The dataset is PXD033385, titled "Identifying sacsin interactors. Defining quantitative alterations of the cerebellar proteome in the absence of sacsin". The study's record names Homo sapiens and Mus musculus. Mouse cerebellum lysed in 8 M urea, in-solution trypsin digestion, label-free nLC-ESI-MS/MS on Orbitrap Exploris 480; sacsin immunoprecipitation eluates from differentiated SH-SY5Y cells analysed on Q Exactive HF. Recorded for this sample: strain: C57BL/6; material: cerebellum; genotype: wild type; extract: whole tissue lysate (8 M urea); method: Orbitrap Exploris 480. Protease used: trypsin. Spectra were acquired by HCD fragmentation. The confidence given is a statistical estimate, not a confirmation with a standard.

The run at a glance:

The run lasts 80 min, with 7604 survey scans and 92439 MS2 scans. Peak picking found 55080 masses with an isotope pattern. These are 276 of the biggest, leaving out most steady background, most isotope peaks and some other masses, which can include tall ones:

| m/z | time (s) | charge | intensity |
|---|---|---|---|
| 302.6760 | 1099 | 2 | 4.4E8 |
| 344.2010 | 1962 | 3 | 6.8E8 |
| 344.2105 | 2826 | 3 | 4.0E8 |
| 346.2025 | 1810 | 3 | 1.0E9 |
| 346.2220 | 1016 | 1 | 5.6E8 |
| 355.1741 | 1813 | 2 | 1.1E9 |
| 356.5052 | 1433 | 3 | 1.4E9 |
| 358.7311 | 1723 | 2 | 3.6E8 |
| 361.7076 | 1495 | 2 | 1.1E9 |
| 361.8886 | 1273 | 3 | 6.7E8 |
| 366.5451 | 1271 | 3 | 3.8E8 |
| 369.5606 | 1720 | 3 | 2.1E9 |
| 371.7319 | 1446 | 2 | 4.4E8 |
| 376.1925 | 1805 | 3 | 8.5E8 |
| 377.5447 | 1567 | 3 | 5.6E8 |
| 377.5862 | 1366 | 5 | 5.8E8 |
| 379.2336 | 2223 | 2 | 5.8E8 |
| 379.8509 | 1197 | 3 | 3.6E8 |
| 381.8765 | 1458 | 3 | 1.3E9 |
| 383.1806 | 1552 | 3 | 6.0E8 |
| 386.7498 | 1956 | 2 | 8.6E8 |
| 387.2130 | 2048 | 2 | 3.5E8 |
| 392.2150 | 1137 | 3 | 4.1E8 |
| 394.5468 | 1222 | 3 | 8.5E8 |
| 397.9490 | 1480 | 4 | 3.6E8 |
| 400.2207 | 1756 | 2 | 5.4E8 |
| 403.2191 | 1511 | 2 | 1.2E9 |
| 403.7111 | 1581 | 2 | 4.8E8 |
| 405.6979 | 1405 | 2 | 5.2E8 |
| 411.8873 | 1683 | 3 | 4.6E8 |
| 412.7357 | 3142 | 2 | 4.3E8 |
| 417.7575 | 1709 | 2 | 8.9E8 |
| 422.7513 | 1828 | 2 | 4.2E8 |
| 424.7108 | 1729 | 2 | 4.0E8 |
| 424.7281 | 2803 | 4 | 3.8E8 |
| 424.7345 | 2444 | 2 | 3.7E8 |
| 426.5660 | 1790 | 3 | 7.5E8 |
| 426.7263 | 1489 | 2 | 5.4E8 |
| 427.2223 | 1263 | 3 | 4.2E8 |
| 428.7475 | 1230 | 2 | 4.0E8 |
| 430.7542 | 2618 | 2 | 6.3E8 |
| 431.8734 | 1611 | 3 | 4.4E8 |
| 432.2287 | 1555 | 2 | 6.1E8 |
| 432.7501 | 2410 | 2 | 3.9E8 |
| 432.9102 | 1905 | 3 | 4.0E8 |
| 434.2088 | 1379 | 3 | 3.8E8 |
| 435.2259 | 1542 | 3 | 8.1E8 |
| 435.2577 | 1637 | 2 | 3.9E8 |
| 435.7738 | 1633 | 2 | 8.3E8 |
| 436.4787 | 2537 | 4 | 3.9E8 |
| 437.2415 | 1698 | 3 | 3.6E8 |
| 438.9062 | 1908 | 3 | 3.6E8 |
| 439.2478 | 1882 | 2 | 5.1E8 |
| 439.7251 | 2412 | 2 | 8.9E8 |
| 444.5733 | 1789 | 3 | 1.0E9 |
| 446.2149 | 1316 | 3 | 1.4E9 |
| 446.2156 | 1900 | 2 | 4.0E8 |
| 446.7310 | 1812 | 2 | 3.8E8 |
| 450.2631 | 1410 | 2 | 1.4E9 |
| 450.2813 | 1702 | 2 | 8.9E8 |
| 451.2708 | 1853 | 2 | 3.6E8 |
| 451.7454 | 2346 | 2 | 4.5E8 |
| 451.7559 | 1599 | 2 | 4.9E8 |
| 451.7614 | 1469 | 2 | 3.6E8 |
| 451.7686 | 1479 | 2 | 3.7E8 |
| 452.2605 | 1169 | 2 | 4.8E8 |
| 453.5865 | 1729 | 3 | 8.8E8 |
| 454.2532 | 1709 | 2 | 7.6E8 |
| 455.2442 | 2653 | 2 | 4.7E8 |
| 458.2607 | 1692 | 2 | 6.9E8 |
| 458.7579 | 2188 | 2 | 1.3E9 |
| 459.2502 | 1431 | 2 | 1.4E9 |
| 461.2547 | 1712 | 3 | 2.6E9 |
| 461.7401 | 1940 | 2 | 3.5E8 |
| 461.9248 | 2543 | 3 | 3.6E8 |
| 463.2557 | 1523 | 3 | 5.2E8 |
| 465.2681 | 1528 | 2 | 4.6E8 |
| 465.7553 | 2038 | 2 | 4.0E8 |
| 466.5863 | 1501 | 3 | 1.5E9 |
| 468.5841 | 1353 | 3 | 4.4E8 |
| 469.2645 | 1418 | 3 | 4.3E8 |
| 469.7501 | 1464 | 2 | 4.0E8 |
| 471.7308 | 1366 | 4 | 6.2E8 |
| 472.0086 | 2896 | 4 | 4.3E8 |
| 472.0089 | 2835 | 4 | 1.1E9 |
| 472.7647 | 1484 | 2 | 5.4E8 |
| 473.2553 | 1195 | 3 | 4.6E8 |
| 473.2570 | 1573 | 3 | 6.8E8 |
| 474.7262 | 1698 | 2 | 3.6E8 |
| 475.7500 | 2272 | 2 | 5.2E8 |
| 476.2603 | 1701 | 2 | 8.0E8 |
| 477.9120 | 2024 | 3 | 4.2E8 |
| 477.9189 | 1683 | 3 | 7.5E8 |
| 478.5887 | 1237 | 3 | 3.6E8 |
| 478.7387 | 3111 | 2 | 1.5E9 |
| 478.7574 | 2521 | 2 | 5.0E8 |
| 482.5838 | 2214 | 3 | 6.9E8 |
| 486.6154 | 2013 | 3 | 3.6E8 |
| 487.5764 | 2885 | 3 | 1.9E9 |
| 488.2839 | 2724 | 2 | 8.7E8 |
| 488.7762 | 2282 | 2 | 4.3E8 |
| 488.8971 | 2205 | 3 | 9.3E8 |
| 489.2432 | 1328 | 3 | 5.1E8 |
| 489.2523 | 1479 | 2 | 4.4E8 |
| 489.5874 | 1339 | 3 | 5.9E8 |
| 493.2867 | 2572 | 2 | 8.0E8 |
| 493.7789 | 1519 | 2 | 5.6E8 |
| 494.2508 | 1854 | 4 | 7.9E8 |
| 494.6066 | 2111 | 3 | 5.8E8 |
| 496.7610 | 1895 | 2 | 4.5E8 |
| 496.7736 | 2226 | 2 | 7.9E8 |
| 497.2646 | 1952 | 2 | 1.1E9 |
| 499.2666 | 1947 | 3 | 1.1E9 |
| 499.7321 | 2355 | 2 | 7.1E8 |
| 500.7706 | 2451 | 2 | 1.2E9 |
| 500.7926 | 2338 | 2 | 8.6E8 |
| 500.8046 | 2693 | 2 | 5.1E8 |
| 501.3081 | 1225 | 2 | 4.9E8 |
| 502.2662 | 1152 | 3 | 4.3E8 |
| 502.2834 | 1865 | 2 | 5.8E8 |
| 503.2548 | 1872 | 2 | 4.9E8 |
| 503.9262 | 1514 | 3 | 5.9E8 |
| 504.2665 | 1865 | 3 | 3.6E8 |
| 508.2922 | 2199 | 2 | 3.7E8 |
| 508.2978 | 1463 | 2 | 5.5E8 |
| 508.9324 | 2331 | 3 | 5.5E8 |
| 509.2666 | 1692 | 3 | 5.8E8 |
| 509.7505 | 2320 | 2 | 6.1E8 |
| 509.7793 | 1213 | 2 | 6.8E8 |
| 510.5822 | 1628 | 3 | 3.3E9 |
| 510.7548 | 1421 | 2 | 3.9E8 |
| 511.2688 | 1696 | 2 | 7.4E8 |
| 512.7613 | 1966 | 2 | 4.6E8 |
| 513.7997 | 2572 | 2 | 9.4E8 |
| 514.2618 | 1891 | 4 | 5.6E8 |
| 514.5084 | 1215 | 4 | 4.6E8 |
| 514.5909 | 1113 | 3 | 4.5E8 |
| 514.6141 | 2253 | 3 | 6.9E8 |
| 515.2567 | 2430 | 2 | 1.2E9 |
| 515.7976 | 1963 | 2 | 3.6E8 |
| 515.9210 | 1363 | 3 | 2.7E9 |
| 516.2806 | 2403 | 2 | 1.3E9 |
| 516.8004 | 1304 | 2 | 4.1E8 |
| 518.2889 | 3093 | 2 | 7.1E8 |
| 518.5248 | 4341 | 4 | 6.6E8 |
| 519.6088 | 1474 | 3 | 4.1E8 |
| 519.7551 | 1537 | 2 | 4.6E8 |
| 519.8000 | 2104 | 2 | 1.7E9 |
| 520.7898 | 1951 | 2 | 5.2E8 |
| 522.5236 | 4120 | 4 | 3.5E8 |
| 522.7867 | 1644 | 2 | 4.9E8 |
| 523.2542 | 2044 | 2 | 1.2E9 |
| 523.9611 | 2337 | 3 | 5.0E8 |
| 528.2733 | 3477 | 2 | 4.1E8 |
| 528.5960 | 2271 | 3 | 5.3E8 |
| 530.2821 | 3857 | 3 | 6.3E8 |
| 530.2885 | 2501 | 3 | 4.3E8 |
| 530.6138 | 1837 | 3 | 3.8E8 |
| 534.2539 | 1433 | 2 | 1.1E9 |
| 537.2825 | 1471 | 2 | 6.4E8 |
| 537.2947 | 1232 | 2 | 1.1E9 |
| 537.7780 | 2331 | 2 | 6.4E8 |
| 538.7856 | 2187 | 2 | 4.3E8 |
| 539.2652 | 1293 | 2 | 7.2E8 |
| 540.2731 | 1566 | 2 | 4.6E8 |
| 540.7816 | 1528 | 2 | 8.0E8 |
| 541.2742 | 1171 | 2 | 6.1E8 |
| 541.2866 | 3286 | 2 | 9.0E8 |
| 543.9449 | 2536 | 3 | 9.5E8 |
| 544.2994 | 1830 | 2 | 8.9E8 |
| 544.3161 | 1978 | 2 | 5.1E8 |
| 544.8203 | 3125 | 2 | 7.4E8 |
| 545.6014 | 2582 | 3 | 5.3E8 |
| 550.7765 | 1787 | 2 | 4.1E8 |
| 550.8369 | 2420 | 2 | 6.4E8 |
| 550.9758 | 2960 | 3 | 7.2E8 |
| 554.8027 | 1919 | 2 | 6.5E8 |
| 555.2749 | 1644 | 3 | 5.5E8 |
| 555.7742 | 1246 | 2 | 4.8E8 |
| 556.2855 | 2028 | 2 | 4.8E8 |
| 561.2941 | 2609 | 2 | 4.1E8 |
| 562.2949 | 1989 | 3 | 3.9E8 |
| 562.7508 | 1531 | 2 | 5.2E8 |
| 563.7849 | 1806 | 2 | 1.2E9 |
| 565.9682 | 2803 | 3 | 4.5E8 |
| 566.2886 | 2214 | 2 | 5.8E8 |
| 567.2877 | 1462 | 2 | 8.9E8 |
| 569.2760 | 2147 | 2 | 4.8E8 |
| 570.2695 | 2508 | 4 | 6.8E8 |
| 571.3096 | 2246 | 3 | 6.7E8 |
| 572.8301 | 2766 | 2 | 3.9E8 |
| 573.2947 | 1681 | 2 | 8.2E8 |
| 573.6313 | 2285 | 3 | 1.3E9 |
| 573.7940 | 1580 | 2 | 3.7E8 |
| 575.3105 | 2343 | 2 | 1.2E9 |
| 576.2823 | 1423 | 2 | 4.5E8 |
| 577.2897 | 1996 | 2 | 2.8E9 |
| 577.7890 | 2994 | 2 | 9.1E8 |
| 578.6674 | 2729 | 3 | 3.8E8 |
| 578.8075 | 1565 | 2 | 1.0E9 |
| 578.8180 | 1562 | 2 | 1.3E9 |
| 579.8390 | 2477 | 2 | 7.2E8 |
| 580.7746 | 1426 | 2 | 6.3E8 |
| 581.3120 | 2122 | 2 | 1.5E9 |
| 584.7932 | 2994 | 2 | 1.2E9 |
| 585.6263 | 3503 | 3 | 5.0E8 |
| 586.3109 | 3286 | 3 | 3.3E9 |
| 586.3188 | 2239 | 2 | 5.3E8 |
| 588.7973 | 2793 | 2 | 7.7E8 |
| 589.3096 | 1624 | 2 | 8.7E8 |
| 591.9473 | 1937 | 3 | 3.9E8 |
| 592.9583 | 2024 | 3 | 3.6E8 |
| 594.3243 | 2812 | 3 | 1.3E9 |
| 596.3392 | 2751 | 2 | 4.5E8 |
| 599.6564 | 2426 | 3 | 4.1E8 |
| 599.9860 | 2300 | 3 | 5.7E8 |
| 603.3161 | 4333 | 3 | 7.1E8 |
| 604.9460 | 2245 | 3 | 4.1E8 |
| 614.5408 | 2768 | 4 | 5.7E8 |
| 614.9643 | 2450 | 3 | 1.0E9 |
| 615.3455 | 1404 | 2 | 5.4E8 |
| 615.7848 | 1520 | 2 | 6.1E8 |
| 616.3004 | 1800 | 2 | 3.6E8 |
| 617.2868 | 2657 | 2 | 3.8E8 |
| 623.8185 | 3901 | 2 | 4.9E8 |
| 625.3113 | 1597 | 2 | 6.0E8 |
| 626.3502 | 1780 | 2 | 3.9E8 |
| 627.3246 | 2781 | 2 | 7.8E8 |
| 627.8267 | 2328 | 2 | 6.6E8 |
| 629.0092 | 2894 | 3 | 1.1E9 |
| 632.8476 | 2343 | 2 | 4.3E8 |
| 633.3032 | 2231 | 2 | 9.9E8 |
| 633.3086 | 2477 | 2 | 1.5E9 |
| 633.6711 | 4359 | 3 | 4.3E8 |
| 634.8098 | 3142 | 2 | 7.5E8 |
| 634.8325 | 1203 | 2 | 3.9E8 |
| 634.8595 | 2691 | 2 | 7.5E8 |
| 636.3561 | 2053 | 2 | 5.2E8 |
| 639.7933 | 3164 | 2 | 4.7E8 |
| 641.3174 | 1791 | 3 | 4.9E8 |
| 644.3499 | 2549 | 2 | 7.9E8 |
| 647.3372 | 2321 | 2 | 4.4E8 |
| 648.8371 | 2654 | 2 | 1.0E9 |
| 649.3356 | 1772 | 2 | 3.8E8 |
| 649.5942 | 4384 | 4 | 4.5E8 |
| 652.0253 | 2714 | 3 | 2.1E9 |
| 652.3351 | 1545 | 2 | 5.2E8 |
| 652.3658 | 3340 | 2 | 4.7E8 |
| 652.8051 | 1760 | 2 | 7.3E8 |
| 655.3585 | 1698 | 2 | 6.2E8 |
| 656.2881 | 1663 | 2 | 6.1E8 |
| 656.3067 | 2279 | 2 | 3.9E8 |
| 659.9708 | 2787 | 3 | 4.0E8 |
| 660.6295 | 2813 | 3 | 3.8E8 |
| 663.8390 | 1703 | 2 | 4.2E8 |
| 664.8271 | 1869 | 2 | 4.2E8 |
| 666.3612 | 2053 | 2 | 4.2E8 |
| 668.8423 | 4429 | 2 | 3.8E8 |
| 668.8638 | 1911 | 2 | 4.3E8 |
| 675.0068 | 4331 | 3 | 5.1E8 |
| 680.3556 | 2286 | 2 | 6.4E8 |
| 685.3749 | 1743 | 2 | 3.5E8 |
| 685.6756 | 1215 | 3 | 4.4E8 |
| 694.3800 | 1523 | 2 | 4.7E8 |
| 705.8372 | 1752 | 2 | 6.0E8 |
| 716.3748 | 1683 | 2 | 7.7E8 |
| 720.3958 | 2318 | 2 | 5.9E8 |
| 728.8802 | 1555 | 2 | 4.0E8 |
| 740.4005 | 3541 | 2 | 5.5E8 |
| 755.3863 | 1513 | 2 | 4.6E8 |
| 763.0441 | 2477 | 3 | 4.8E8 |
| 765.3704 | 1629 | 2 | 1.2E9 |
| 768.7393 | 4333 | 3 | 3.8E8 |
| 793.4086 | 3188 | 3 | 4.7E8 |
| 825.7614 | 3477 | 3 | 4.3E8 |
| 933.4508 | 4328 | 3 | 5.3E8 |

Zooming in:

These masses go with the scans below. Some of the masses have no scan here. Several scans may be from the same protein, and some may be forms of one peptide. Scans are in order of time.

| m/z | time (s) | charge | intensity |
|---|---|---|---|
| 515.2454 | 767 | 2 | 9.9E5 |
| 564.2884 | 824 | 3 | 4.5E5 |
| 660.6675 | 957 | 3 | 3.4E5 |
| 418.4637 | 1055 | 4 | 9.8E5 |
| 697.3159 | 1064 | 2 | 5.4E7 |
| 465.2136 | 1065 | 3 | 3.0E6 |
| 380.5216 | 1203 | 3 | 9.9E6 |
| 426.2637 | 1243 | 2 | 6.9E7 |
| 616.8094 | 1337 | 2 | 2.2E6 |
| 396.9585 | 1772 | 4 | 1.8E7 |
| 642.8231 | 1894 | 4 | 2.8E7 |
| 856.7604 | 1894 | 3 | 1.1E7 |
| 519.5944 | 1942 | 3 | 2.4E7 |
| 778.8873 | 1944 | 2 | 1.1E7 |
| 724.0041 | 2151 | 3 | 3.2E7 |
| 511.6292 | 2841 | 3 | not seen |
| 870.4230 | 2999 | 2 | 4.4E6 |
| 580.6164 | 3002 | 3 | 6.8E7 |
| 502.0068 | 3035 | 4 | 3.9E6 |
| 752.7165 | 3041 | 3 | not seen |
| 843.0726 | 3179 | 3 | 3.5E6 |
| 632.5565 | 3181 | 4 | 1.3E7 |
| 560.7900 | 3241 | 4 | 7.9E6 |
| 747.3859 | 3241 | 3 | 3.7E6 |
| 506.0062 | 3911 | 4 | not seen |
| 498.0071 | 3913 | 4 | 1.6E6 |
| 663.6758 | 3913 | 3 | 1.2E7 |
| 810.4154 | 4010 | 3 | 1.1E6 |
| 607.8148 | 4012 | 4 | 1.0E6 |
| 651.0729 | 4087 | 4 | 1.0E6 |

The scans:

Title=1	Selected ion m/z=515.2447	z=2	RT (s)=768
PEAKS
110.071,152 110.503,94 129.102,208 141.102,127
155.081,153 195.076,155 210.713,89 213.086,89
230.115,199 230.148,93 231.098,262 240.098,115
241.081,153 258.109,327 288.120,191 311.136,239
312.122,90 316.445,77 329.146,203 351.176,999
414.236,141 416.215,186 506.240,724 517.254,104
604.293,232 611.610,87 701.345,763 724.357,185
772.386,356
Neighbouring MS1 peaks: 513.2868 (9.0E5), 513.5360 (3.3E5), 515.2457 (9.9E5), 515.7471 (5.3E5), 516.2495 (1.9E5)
Hits:
1) QEAPSTKGPD | 99%
Fragment ions:
155.081 → int. GP
213.086 → y2-H2O
230.115 → a2
230.148 → int. TK
231.098 → y2
240.098 → b2-H2O
241.081 → b2-NH3
258.109 → b2
288.120 → y3
311.136 → b3-H2O
312.122 → b3-NH3
329.146 → b3
351.176 → y7²⁺
414.236 → int. PSTK
416.215 → y4
506.240 → parent-H2O²⁺
517.254 → y5
604.293 → y6
701.345 → y7
724.357 → b7-H2O
772.386 → y8

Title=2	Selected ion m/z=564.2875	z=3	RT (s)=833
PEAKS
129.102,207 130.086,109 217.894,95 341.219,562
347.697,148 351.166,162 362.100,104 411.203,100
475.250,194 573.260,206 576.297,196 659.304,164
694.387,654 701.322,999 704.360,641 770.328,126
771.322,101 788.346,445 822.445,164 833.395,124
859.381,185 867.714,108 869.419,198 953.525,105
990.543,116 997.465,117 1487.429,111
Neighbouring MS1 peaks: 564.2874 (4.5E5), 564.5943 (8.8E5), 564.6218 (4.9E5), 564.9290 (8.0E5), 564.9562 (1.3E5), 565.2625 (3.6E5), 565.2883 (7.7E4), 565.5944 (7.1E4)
Hits:
1) ARSEEQPAQPQQPPK | 90%
Fragment ions:
129.102 → y1-H2O
130.086 → y1-NH3
341.219 → y3
347.697 → y6²⁺
351.166 → b6²⁺
573.260 → b5
694.387 → y6
701.322 → b6
822.445 → y7
869.419 → b8
990.543 → y9
997.465 → b9
Probable co-eluting peptide: KESGEGAEAEGATAEGAK (3+, m/z 564.59): y5 475.250, y6 576.297, b7 659.304, y8 704.360, b8 788.346, y9 833.395, b9 859.381

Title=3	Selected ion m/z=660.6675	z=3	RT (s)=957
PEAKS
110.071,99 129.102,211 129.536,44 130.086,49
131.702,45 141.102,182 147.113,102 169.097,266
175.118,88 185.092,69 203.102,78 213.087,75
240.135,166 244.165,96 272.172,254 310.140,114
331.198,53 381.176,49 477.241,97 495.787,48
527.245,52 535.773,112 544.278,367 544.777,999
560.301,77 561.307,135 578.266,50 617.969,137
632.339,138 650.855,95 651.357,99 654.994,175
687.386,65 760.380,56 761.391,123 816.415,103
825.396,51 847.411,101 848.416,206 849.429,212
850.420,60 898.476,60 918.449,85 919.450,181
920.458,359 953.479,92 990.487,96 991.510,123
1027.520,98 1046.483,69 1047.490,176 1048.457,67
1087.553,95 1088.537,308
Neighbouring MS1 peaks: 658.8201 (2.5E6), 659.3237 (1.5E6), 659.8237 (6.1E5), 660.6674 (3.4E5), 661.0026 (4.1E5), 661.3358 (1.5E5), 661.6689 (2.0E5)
Hits:
1) RPASVSSAAAEHEAREPSK | 90%
Fragment ions:
110.071 → imm H
129.102 → y1-H2O
130.086 → y1-NH3
147.113 → y1
331.198 → y3
477.241 → y8²⁺
654.994 → parent-NH3³⁺
687.386 → y6
816.415 → y7
825.396 → b16²⁺
898.476 → b10
953.479 → y8
1027.520 → b11

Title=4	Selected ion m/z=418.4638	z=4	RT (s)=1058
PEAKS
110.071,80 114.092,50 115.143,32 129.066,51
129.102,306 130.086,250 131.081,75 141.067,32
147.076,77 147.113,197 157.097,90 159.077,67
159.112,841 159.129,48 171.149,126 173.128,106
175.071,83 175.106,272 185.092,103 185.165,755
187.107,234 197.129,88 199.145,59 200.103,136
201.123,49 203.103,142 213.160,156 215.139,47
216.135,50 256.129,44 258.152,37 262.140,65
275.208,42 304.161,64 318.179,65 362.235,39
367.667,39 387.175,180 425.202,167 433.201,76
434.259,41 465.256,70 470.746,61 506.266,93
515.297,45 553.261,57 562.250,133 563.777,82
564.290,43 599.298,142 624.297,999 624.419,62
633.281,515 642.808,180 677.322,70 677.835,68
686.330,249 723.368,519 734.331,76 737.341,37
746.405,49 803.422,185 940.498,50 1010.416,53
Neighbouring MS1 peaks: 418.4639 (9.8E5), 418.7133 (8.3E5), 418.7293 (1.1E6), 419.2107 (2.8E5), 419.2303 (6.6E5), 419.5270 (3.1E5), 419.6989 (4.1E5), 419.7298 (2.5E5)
Hits:
1) SVISSADAHGGPTESKK | 99%
Fragment ions:
110.071 → imm H
129.102 → y1-H2O
130.086 → y1-NH3
147.113 → y1
159.112 → a2
187.107 → b2
256.129 → int. GPT
275.208 → y2
362.235 → y3
470.746 → y9²⁺
506.266 → y10²⁺
563.777 → y11²⁺
599.298 → y12²⁺
642.808 → y13²⁺
677.322 → y14-H2O²⁺
686.330 → y14²⁺
746.405 → y7
803.422 → y8
940.498 → y9

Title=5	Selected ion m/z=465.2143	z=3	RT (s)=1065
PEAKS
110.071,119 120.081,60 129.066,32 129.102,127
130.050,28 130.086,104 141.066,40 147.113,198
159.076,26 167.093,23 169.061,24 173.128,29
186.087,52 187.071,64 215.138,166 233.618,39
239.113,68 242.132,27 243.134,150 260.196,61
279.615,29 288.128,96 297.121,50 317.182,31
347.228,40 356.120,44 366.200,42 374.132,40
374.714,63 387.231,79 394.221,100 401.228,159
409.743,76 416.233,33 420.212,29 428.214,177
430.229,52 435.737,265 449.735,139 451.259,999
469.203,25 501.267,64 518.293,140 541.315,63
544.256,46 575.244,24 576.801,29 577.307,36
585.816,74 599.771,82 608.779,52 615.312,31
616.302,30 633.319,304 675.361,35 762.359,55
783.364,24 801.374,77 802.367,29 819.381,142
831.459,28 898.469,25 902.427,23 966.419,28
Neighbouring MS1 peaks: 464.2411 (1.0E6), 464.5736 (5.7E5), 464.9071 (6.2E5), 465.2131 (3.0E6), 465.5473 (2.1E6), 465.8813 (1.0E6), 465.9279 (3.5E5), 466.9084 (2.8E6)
Hits:
1) LEGQM[Oxidation]GEDGNSIK | 99%
Fragment ions:
129.102 → y1-H2O
130.086 → y1-NH3
147.113 → y1
215.138 → a2
243.134 → b2
260.196 → y2
347.228 → y3
374.132 → int. DGNS
428.214 → b4
501.267 → y5-NH3
518.293 → y5
575.244 → b5
615.312 → y6-H2O
633.319 → y6
762.359 → y7
801.374 → y8-H2O
819.381 → y8
966.419 → y9

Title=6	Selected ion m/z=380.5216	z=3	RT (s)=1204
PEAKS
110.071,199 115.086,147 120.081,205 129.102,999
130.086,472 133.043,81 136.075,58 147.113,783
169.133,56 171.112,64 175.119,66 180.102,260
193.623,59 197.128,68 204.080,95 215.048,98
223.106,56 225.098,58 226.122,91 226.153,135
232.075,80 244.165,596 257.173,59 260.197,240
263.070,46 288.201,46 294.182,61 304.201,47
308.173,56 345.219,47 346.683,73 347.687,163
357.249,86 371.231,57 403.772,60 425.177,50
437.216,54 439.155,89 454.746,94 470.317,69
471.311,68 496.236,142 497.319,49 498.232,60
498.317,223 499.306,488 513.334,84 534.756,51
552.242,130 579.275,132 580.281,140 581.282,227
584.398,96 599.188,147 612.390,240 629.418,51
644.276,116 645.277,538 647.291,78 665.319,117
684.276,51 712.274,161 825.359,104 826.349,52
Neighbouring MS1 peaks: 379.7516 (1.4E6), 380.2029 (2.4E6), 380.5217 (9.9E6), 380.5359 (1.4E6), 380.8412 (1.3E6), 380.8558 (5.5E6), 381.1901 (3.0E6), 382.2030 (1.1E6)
Hits:
1) AC[Carbamidomethyl]DEGHIIPK | 99%
Fragment ions:
110.071 → imm H
129.102 → y1-H2O
130.086 → y1-NH3
133.043 → imm C(cam)
147.113 → y1
204.080 → a2
226.153 → y2-H2O
232.075 → b2
244.165 → y2
304.201 → y5²⁺
308.173 → int. GHI
357.249 → y3
437.216 → int. EGHI
439.155 → int. DEGH
454.746 → y8²⁺
534.756 → y9²⁺

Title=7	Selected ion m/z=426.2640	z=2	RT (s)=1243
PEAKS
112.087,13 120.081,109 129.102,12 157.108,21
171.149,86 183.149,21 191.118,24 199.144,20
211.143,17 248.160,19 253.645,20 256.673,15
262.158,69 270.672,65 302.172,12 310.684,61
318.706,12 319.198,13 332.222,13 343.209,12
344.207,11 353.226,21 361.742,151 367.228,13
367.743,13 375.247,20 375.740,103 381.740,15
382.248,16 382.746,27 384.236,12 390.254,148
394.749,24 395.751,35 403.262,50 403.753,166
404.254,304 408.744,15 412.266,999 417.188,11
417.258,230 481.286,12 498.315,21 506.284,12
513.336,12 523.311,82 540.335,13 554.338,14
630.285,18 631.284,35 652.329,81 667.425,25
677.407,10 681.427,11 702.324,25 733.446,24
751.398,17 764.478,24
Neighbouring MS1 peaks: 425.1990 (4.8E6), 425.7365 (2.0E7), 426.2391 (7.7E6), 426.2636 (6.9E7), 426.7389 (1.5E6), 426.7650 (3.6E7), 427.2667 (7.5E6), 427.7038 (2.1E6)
Hits:
1) GRVVPAPR | 55%
Fragment ions:
112.087 → imm R-NH3
157.108 → y1-H2O
343.209 → y3
412.266 → b4
417.258 → parent-H2O²⁺
677.407 → b7

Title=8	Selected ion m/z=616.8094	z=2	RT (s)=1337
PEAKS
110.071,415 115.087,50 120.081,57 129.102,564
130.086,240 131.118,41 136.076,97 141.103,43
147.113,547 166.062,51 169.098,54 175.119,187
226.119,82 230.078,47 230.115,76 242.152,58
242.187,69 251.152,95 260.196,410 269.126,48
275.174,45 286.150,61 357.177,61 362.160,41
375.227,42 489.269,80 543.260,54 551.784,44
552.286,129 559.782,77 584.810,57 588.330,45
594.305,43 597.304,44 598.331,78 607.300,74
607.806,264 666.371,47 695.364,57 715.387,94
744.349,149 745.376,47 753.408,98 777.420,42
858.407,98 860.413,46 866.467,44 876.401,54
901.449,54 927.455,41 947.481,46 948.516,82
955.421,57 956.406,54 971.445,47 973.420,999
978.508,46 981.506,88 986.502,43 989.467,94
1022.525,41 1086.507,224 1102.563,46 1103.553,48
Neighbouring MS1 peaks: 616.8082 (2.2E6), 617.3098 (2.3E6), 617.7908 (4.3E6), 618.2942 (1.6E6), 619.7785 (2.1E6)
Hits:
1) ERESLENDLK | 99%
Fragment ions:
129.102 → y1-H2O
130.086 → y1-NH3
147.113 → y1
230.078 → int. ND
242.187 → y2-H2O
260.196 → y2
269.126 → b2-NH3
286.150 → b2
357.177 → int. LEN
375.227 → y3
489.269 → y4
552.286 → y9²⁺
597.304 → b5-H2O
607.806 → parent-H2O²⁺
744.349 → b6
858.407 → b7
947.481 → y8
955.421 → b8-H2O
956.406 → b8-NH3
973.420 → b8
1086.507 → b9
1103.553 → y9

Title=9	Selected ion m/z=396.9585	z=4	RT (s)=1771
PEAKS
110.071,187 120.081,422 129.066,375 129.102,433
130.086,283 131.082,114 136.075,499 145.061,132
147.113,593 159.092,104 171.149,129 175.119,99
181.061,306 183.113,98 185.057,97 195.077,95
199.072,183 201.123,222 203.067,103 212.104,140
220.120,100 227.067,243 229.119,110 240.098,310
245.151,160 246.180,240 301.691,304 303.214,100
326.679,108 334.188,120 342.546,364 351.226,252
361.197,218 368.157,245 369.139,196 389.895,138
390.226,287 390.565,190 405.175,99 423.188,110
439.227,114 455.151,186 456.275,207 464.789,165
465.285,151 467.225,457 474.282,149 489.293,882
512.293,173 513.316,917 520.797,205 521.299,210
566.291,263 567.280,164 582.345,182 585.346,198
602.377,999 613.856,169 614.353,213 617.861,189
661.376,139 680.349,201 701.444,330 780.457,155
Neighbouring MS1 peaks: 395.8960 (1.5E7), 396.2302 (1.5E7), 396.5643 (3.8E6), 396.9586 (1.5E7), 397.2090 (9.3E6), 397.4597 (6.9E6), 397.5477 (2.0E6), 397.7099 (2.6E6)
Hits:
1) QDDGGSPIRHYLVK | 90%
Fragment ions:
110.071 → imm H
129.102 → y1-H2O
130.086 → y1-NH3
136.075 → imm Y
147.113 → y1
227.067 → b2-NH3
246.180 → y2
342.546 → y8³⁺
390.565 → y10³⁺
455.151 → b5-H2O
456.275 → y7-NH3²⁺
464.789 → y7²⁺
513.316 → y8²⁺
585.346 → y10²⁺
613.856 → y11²⁺
614.353 → y11²⁺ M+1
780.457 → int. PIRHYL

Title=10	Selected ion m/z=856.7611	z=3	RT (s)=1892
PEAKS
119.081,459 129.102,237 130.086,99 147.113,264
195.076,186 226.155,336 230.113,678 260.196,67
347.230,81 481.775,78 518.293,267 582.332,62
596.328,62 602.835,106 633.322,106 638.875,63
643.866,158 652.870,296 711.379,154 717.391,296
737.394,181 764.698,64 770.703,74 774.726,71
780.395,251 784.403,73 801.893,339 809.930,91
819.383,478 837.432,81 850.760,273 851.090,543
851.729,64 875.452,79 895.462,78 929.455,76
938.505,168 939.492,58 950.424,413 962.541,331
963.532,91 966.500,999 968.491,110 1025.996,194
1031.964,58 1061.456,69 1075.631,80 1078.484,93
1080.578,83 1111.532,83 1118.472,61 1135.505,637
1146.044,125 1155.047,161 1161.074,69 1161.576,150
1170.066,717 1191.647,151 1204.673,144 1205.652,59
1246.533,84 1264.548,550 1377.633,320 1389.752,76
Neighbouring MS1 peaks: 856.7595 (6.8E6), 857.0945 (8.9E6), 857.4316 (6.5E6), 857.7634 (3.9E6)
Relative to scan 5, the neutral mass is about 1174.64 Da heavier. The peaks in common include that scan's y1, y2, y3, y5, y6 and y8.
Hits:
1) TQPVREPSAPKLEGQMGEDGNSIK | 99%
Fragment ions:
129.102 → y1-H2O
130.086 → y1-NH3
147.113 → y1
226.155 → int. PK
230.113 → b2
260.196 → y2
347.230 → y3
518.293 → y5
582.332 → b5
596.328 → b11²⁺
633.322 → y6
643.866 → b12-H2O²⁺
652.870 → b12²⁺
711.379 → b6
717.391 → b13²⁺
737.394 → b14-NH3²⁺
780.395 → y22³⁺
801.893 → y15²⁺
809.930 → b15²⁺
819.383 → y8
850.760 → parent-H2O³⁺
851.090 → parent-NH3³⁺
875.452 → b16²⁺
895.462 → b8
929.455 → y18²⁺
938.505 → a9
950.424 → y9
966.500 → b9
968.491 → b18²⁺
1025.996 → b19²⁺
1061.456 → y10-NH3
1078.484 → y10
1111.532 → b21²⁺
1118.472 → y11-NH3
1135.505 → y11
1146.044 → b22-H2O²⁺
1155.047 → b22²⁺
1161.074 → y22-H2O²⁺
1161.576 → y22-NH3²⁺
1191.647 → b11
1246.533 → y12-H2O
1264.548 → y12
1377.633 → y13

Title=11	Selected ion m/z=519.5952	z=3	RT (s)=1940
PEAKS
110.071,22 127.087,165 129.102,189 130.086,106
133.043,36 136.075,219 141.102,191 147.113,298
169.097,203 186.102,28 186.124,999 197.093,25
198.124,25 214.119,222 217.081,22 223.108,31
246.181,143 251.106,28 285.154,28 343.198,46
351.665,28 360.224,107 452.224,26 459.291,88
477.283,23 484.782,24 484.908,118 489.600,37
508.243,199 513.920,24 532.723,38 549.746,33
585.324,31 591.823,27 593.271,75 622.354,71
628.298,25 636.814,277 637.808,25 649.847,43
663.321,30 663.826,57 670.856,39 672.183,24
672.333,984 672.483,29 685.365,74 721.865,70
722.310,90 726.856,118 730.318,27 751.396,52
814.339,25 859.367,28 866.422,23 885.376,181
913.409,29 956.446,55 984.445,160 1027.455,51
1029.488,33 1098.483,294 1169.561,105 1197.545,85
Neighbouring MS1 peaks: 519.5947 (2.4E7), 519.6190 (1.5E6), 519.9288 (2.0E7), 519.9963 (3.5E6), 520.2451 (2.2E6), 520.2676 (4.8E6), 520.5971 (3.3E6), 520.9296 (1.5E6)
Hits:
1) NVASRYDEYVNVK | 99%
Fragment ions:
129.102 → y1-H2O
130.086 → y1-NH3
136.075 → imm Y
147.113 → y1
186.124 → a2
197.093 → b2-NH3
214.119 → b2
246.181 → y2
285.154 → b3
343.198 → y3-NH3
360.224 → y3
459.291 → y4
513.920 → parent-NH3³⁺
549.746 → b9²⁺
622.354 → y5
628.298 → y10-NH3²⁺
636.814 → y10²⁺
663.321 → y11-H2O²⁺
663.826 → y11-NH3²⁺
672.333 → y11²⁺
721.865 → y12²⁺
751.396 → y6
866.422 → y7
1029.488 → y8
1098.483 → b9
1169.561 → a10
1197.545 → b10

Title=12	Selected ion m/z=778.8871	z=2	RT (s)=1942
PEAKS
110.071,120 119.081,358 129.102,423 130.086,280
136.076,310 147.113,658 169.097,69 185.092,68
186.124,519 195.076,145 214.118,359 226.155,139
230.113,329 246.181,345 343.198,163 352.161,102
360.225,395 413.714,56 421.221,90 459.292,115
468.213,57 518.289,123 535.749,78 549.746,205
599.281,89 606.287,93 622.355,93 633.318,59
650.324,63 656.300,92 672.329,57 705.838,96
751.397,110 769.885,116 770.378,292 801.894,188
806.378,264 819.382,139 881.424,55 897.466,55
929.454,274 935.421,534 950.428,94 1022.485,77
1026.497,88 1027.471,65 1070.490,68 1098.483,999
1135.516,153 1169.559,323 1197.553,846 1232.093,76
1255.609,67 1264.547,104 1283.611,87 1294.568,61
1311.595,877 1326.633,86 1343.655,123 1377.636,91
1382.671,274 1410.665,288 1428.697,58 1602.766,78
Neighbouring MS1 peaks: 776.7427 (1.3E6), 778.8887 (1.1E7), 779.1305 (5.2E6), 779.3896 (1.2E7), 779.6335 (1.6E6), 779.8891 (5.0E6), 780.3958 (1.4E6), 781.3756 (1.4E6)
The same neutral mass as scan 11, in a different charge state and at about the same time. Shared peaks include that scan's b10, y1, y2, y3, y4, y5, y6 and y11²⁺.
Hits:
1) NVASRYDEYVNVK | 99%
Fragment ions:
129.102 → y1-H2O
130.086 → y1-NH3
136.076 → imm Y
147.113 → y1
186.124 → a2
214.118 → b2
246.181 → y2
343.198 → y3-NH3
360.225 → y3
459.292 → y4
468.213 → b8²⁺
549.746 → b9²⁺
599.281 → b10²⁺
622.355 → y5
656.300 → b11²⁺
672.329 → y11²⁺
705.838 → b12²⁺
751.397 → y6
769.885 → parent-H2O²⁺
770.378 → parent-NH3²⁺
806.378 → b7
935.421 → b8
1070.490 → a9
1098.483 → b9
1169.559 → a10
1197.553 → b10
1294.568 → b11-NH3
1311.595 → b11
1326.633 → y11-NH3
1343.655 → y11
1382.671 → a12
1410.665 → b12
Probable co-eluting peptide: TQPVHSPPPQGEPSAPKLEGQMGEDGNSIK (4+, m/z 778.88): b2 230.113, y5 518.289, y6 633.318, b6 650.324, y8 819.382, y9 950.428, b12 1255.609, y12 1264.547, y13 1377.636

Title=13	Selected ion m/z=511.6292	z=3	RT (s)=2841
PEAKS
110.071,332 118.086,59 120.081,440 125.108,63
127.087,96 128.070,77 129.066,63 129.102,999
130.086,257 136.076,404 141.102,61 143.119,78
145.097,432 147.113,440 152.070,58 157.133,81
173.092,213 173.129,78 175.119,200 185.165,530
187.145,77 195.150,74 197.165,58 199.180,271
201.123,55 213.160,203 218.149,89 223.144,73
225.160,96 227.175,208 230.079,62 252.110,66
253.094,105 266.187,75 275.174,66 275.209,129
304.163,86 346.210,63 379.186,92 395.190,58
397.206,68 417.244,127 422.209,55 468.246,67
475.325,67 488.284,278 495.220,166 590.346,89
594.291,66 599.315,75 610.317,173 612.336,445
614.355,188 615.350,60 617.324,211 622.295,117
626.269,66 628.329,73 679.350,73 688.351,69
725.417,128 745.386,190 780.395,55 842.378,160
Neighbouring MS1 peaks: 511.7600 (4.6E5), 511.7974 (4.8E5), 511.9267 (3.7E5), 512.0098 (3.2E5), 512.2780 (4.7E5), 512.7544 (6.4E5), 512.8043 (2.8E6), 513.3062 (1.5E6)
Hits: none found

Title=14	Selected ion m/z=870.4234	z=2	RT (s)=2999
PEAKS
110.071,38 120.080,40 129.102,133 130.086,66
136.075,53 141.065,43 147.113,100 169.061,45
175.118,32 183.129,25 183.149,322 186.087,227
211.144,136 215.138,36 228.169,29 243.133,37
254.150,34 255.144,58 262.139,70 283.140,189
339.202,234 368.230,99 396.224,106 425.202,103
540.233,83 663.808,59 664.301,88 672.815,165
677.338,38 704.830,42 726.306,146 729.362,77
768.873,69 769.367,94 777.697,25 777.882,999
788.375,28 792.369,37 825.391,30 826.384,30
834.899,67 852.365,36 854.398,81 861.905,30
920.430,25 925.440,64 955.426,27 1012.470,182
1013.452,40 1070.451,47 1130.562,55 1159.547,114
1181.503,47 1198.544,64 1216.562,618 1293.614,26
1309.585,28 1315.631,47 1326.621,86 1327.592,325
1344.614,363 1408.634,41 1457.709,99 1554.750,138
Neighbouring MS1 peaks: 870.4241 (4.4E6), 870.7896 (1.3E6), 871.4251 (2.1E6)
Hits:
1) ANPIQGFSAKWDYDK | 99%
Fragment ions:
120.080 → imm F
129.102 → y1-H2O
130.086 → y1-NH3
136.075 → imm Y
147.113 → y1
169.061 → b2-NH3
183.149 → int. PI-CO
186.087 → b2
211.144 → int. PI
255.144 → a3
262.139 → y2
283.140 → b3
339.202 → int. PIQ
368.230 → a4
396.224 → b4
425.202 → y3
540.233 → y4
663.808 → y11-H2O²⁺
664.301 → y11-NH3²⁺
672.815 → y11²⁺
726.306 → y5
729.362 → y12²⁺
768.873 → y13-H2O²⁺
769.367 → y13-NH3²⁺
777.882 → y13²⁺
826.384 → y14-NH3²⁺
834.899 → y14²⁺
854.398 → y6
861.905 → parent-NH3²⁺
925.440 → y7
1012.470 → y8
1159.547 → y9
1198.544 → y10-H2O
1216.562 → y10
1315.631 → b12
1326.621 → y11-H2O
1327.592 → y11-NH3
1344.614 → y11
1457.709 → y12
1554.750 → y13

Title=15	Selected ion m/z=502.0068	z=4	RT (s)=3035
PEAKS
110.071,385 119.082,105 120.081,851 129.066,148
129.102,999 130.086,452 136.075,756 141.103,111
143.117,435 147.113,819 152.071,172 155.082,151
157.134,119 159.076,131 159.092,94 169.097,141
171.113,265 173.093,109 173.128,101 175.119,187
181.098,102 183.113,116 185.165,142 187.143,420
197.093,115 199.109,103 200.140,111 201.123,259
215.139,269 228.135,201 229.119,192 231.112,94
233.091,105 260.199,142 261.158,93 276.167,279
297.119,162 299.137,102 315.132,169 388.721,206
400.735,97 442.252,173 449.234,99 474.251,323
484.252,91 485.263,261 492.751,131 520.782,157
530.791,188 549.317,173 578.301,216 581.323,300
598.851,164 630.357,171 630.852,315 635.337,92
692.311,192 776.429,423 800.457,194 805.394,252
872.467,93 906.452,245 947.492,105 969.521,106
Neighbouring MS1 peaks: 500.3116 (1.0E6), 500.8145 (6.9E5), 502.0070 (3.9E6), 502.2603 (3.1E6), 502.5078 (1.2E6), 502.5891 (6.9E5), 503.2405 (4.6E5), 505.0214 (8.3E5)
Hits:
1) EANMEGIVTIM[Oxidation]GLKPETR | 99%
Fragment ions:
173.093 → a2
175.119 → y1
276.167 → y2
297.119 → b3-H2O
315.132 → b3
400.735 → y7²⁺
442.252 → y8-CH4SO²⁺
474.251 → y8²⁺
484.252 → y4-H2O
530.791 → y9²⁺
549.317 → y10-CH4SO²⁺
581.323 → y10²⁺
598.851 → y11-CH4SO²⁺
630.357 → y5
630.852 → y11²⁺
800.457 → y7
947.492 → y8

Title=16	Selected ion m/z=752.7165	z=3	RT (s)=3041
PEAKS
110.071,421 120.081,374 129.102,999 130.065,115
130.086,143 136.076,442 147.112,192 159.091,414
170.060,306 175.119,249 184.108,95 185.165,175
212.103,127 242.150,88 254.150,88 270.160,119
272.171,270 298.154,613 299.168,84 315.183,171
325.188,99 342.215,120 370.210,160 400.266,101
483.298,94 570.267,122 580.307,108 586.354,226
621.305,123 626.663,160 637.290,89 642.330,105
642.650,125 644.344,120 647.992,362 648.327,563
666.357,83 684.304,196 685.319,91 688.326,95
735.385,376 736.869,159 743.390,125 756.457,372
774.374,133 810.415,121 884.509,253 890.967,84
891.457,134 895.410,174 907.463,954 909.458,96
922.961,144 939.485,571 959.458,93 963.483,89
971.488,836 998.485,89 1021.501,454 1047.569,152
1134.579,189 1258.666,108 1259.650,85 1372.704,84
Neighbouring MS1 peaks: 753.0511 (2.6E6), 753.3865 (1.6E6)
Hits:
1) WKPPM[Oxidation]IDNPNYQGIWKPR | 99%
Fragment ions:
136.076 → imm Y
159.091 → imm W
175.119 → y1
272.171 → y2
298.154 → b2-NH3
315.183 → b2
370.210 → y6-NH3²⁺
400.266 → y3
586.354 → y4
647.992 → y16³⁺
648.327 → y16³⁺ M+1
684.304 → int. PPM[Oxidation]IDN
756.457 → y6
884.509 → y7
890.967 → y15-CH4SO²⁺
922.961 → y15²⁺
939.485 → y16-CH4SO²⁺
971.488 → y16²⁺
998.485 → b8
1047.569 → y8
1258.666 → y10
1372.704 → y11

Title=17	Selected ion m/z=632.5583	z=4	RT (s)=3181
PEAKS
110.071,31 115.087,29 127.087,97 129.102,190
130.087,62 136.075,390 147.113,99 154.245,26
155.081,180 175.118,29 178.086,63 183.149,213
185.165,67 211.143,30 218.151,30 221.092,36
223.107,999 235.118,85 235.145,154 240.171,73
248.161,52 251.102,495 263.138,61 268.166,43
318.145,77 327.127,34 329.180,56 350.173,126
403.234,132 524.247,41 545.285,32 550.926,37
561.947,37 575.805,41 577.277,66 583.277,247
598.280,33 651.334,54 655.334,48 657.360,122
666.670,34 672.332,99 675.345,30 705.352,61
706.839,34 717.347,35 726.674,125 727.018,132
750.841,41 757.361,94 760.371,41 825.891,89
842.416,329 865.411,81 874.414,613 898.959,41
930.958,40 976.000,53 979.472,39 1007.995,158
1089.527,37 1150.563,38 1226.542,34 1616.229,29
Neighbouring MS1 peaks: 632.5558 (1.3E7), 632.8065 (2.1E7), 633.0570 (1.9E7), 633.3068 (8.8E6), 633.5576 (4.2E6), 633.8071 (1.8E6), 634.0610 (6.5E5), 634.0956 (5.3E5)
Hits:
1) SYVYGPIPHTFDRDWVAM[Oxidation]QTK | 99%
Fragment ions:
110.071 → imm H
127.087 → int. GP-CO
129.102 → y1-H2O
130.087 → y1-NH3
136.075 → imm Y
147.113 → y1
155.081 → int. GP
183.149 → int. PI-CO
211.143 → int. PI
221.092 → int. YG
223.107 → a2
235.118 → int. PH
235.145 → int. YV-CO
248.161 → y2
251.102 → b2
263.138 → int. YV
268.166 → int. GPI
318.145 → int. YGP
350.173 → b3
550.926 → y13³⁺
583.277 → y14³⁺
672.332 → y17³⁺
675.345 → y6-H2O
706.839 → y11²⁺
726.674 → y18³⁺
757.361 → y12²⁺
825.891 → y13²⁺
842.416 → y14-CH4SO²⁺
865.411 → y14-H2O²⁺
874.414 → y14²⁺
898.959 → y15-CH4SO²⁺
930.958 → y15²⁺
976.000 → y17-CH4SO²⁺
979.472 → y16²⁺
1007.995 → y17²⁺
1089.527 → y18²⁺
1150.563 → y9

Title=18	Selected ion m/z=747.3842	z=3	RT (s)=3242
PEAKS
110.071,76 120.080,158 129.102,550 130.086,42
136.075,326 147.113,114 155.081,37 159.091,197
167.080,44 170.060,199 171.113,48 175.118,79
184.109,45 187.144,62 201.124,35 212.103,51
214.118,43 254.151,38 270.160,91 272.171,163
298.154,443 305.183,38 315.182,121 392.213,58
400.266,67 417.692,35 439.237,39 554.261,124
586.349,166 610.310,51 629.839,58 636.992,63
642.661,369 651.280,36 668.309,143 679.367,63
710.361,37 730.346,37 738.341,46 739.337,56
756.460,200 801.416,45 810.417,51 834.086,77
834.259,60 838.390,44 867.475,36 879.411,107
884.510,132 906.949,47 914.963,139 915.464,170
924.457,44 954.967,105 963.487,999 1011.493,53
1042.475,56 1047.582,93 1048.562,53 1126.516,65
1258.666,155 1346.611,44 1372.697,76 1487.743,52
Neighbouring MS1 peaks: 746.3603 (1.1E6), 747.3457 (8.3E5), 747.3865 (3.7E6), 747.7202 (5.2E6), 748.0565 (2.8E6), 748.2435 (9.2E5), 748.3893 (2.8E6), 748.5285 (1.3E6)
Relative to scan 16, this peptide measures about 16.00 Da lighter. Shared peaks include that scan's y2, y3, y4, y6, y7, y8, y10 and y11. Moved by the same mass, divided by the ion's charge: scan 16's y15²⁺ to 914.963, y16²⁺ to 963.487, y16³⁺ to 642.661.
Hits:
1) WKPPMIDNPNYQGIWKPR | 99%
Fragment ions:
136.075 → imm Y
159.091 → imm W
171.113 → int. GI
175.118 → y1
184.109 → int. NP-CO
212.103 → int. NP
272.171 → y2
298.154 → b2-NH3
315.182 → b2
400.266 → y3
439.237 → int. PPMI
554.261 → int. PPMID
586.349 → y4
610.310 → y15³⁺
629.839 → y10²⁺
642.661 → y16³⁺
668.309 → int. PPMIDN
756.460 → y6
867.475 → y7-NH3
884.510 → y7
914.963 → y15²⁺
915.464 → y15²⁺ M+1
954.967 → y16-NH3²⁺
963.487 → y16²⁺
1047.582 → y8
1258.666 → y10
1372.697 → y11
1487.743 → y12

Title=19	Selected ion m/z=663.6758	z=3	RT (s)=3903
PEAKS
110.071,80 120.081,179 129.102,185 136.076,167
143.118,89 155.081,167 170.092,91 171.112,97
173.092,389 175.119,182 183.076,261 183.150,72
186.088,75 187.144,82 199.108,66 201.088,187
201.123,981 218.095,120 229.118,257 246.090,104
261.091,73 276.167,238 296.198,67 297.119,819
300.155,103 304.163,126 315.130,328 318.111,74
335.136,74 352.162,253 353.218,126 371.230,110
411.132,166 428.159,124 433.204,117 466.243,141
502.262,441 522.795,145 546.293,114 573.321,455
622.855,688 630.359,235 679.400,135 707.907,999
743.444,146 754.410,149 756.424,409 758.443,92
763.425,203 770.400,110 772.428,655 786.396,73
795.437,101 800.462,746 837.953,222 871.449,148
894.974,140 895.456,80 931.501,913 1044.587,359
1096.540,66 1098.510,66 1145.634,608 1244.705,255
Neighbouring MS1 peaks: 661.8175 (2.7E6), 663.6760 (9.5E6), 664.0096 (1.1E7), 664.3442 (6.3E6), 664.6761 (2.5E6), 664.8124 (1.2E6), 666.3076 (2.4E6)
Compared with scan 15, this peptide measures about 15.99 Da lighter. The peaks in common include that scan's b3, y1, y2, y5 and y7. Moved by the same mass, divided by the ion's charge: scan 15's y8 to 931.501, y9²⁺ to 522.795, y10²⁺ to 573.321, y11²⁺ to 622.855.
Hits:
1) EANMEGIVTIMGLKPETR | 99%
Fragment ions:
143.118 → int. GI-CO
171.112 → int. GI
173.092 → a2
175.119 → y1
183.076 → b2-H2O
186.088 → int. AN
201.088 → b2
201.123 → int. VT
218.095 → int. NM-CO
246.090 → int. NM
261.091 → int. ME
276.167 → y2
297.119 → b3-H2O
300.155 → int. EGI
315.130 → b3
318.111 → int. MEG
371.230 → int. GIVT
428.159 → b4-H2O
502.262 → y4
522.795 → y9²⁺
573.321 → y10²⁺
622.855 → y11²⁺
630.359 → y5
679.400 → y12²⁺
707.907 → y13²⁺
743.444 → y6
763.425 → y14-H2O²⁺
772.428 → y14²⁺
800.462 → y7
837.953 → y15²⁺
894.974 → y16²⁺
931.501 → y8
1044.587 → y9
1145.634 → y10
1244.705 → y11

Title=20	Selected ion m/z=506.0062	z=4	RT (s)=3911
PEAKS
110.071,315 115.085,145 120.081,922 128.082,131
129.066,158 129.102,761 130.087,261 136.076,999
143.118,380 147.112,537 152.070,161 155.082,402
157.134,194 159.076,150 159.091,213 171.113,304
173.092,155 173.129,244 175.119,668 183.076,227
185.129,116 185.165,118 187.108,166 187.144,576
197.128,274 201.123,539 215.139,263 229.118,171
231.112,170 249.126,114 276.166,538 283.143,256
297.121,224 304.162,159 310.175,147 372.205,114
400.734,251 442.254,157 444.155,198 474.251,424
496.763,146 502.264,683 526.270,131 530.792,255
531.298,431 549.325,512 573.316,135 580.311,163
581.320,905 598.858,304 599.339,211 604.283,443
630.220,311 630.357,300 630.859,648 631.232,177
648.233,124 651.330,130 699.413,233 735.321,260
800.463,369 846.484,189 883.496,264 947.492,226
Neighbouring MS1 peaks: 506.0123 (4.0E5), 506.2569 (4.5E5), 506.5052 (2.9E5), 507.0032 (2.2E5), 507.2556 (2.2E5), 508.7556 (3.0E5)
Against scan 15, the neutral mass is about 16.00 Da heavier. Shared peaks include scan 15's y5, y7, y7²⁺, y8, y8²⁺, y9²⁺, y10²⁺ and y11²⁺.
Hits:
1) EANM[Oxidation]EGIVTIM[Oxidation]GLKPETR | 99%
Fragment ions:
173.092 → a2
175.119 → y1
183.076 → b2-H2O
276.166 → y2
297.121 → b3-H2O
400.734 → y7²⁺
442.254 → y8-CH4SO²⁺
444.155 → b4-H2O
474.251 → y8²⁺
502.264 → y4
530.792 → y9²⁺
581.320 → y10²⁺
598.858 → y11-CH4SO²⁺
630.220 → b6-H2O
630.357 → y5
630.859 → y11²⁺
648.233 → b6
800.463 → y7
883.496 → y8-CH4SO
947.492 → y8

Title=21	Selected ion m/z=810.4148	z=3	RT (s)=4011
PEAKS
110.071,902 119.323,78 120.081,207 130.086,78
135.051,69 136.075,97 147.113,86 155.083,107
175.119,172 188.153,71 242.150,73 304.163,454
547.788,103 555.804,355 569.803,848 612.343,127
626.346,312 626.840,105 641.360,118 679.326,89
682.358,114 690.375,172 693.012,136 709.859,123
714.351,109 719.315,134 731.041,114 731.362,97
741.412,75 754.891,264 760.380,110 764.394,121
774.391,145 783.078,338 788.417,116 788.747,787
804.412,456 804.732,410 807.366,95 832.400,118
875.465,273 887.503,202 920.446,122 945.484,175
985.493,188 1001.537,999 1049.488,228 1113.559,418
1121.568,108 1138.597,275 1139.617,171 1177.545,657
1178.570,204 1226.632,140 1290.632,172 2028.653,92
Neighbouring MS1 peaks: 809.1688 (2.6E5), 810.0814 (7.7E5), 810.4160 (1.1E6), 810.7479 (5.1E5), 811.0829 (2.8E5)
Hits:
1) RLLEEFVNHIQELQIM[Oxidation]DER at M+1 | 99%
Fragment ions:
110.071 → imm H
120.081 → imm F
175.119 → y1
242.150 → int. IQ
304.163 → y2
569.803 → b9²⁺
626.346 → b10²⁺
641.360 → b5
690.375 → b11²⁺
714.351 → y11²⁺
754.891 → b12²⁺
788.417 → b6
788.747 → parent-CH4SO³⁺
804.412 → parent-NH3³⁺
807.366 → y6
875.465 → b14²⁺
887.503 → b7
920.446 → y7
985.493 → y8-CH4SO
1001.537 → b8
1049.488 → y8
1121.568 → b9-NH3
1138.597 → b9
1177.545 → y9
1226.632 → y10-CH4SO
1290.632 → y10

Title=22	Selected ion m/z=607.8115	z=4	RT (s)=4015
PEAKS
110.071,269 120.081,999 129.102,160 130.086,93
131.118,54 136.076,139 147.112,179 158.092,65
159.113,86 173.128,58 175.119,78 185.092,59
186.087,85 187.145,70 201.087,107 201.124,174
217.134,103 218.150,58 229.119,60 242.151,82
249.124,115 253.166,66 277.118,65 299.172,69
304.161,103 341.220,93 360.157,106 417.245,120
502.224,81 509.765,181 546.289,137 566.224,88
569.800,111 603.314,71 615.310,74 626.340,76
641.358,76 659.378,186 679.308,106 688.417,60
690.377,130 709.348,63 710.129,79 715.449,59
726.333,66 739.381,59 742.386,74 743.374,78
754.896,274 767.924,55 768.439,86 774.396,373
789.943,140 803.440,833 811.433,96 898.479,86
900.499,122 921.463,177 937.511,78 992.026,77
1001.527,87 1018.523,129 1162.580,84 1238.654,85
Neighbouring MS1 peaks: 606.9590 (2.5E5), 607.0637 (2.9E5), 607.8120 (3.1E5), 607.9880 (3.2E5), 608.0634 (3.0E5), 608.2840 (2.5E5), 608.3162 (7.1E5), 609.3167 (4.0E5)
Hits:
1) RLLEEFVNHIQELQIM[Oxidation]DER | 99%
Fragment ions:
110.071 → imm H
120.081 → imm F
158.092 → y1-NH3
175.119 → y1
253.166 → b2-NH3
304.161 → y2
502.224 → y4-CH4SO
566.224 → y4
569.800 → b9²⁺
603.314 → parent-H2O⁴⁺
615.310 → y5-CH4SO
626.340 → b10²⁺
641.358 → b5
679.308 → y5
690.377 → b11²⁺
754.896 → b12²⁺
811.433 → b13²⁺
1001.527 → b8
Probable co-eluting peptide: IRLFSADPFDLEAQAK (3+, m/z 607.66): y1 147.112, y2 218.150, y4 417.245, y5 546.289, b6 688.417, y7 774.396, b7 803.440, y8 921.463, y9 1018.523, b10 1162.580

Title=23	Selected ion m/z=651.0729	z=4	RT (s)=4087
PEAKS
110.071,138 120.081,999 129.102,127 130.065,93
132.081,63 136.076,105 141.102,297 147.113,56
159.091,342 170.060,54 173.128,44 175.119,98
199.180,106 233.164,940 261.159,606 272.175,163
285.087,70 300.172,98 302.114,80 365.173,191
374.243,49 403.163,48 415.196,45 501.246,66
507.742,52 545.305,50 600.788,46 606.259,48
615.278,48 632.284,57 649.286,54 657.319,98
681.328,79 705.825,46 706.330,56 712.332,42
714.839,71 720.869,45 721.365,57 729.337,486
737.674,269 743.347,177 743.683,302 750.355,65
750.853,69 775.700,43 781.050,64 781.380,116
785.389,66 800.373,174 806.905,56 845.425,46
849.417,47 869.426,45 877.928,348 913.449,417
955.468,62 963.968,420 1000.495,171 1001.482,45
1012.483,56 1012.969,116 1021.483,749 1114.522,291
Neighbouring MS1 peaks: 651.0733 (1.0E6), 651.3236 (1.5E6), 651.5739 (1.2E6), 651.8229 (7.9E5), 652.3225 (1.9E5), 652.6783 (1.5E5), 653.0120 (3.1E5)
Hits:
1) FLIWDTAGQERFHSLAPMYYR | 99%
Fragment ions:
110.071 → imm H
120.081 → imm F
136.076 → imm Y
159.091 → imm W
175.119 → y1
233.164 → a2
261.159 → b2
272.175 → int. IW-CO
300.172 → int. IW
302.114 → int. WD
365.173 → y5²⁺
374.243 → b3
403.163 → int. WDT
415.196 → int. IWD
501.246 → y3
632.284 → y4
681.328 → y17³⁺
720.869 → y11²⁺
721.365 → y11²⁺ M+1
729.337 → y5
743.347 → y18³⁺
743.683 → y18³⁺ M+1
781.050 → y19³⁺
781.380 → y19³⁺ M+1
785.389 → y12²⁺
800.373 → y6
849.417 → y13²⁺
869.426 → y14-NH3²⁺
877.928 → y14²⁺
913.449 → y7
955.468 → y16-NH3²⁺
963.968 → y16²⁺
1000.495 → y8
1012.483 → y17-H2O²⁺
1012.969 → y17-NH3²⁺
1021.483 → y17²⁺
1114.522 → y18²⁺

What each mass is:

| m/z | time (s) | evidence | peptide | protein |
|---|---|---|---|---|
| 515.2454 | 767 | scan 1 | QEAPSTKGPD | Ncam1 |
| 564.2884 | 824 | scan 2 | ARSEEQPAQPQQPPK | Gramd4 |
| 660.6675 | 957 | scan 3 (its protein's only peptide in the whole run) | RPASVSSAAAEHEAREPSK | Irf2bp2 (rests on one peptide) |
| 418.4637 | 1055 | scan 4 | SVISSADAHGGPTESKK | Znf638 |
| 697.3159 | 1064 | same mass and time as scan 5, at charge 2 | LEGQM[Oxidation]GEDGNSIK | Ncam1 |
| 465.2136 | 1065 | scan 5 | LEGQM[Oxidation]GEDGNSIK | Ncam1 |
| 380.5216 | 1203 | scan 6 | AC[Carbamidomethyl]DEGHIIPK | Ivd |
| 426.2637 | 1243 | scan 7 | GRVVPAPR (uncertain) | Gramd4, if the peptide is right |
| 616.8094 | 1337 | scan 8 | ERESLENDLK | Pdcd6ip |
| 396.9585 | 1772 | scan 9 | QDDGGSPIRHYLVK | Ncam1 |
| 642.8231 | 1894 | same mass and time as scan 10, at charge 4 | TQPVREPSAPKLEGQMGEDGNSIK | Ncam1 |
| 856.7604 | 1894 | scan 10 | TQPVREPSAPKLEGQMGEDGNSIK | Ncam1 |
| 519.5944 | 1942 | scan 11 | NVASRYDEYVNVK | Pdcd6ip |
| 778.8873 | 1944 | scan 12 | NVASRYDEYVNVK | Pdcd6ip |
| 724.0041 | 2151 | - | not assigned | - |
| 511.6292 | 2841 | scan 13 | not assigned | - |
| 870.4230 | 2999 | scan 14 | ANPIQGFSAKWDYDK | Cox4i1 |
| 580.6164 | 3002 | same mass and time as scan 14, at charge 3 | ANPIQGFSAKWDYDK | Cox4i1 |
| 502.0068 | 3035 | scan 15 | EANMEGIVTIM[Oxidation]GLKPETR | Ncam1 |
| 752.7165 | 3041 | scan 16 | WKPPM[Oxidation]IDNPNYQGIWKPR | Canx |
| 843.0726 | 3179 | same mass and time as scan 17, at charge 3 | SYVYGPIPHTFDRDWVAM[Oxidation]QTK | Cox4i1 |
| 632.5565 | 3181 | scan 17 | SYVYGPIPHTFDRDWVAM[Oxidation]QTK | Cox4i1 |
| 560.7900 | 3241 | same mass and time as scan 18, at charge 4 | WKPPMIDNPNYQGIWKPR | Canx |
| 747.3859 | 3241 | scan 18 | WKPPMIDNPNYQGIWKPR | Canx |
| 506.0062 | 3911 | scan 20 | EANM[Oxidation]EGIVTIM[Oxidation]GLKPETR | Ncam1 |
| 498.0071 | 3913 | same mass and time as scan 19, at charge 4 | EANMEGIVTIMGLKPETR | Ncam1 |
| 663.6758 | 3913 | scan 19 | EANMEGIVTIMGLKPETR | Ncam1 |
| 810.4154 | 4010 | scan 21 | RLLEEFVNHIQELQIM[Oxidation]DER at M+1 | Exoc5 |
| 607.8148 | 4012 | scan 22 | RLLEEFVNHIQELQIM[Oxidation]DER | Exoc5 |
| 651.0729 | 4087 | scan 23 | FLIWDTAGQERFHSLAPMYYR | Rab31 |

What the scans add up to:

- Scans 1, 5, 9, 10, 15, 19 and 20: 5 peptides of Neural cell adhesion molecule 1 (Ncam1, P13595). These scans cover residues 555-572, 596-619, 625-638 and 975-984 of its 1115 residues.
- Scans 8, 11 and 12: 2 peptides of Programmed cell death 6-interacting protein (Pdcd6ip, Q9WU78). These scans cover residues 286-298 and 565-574 of its 869 residues.
- Scans 14 and 17: 2 peptides of Cytochrome c oxidase subunit 4 isoform 1, mitochondrial (Cox4i1, P19783). These scans cover residues 123-143 and 150-164 of its 169 residues.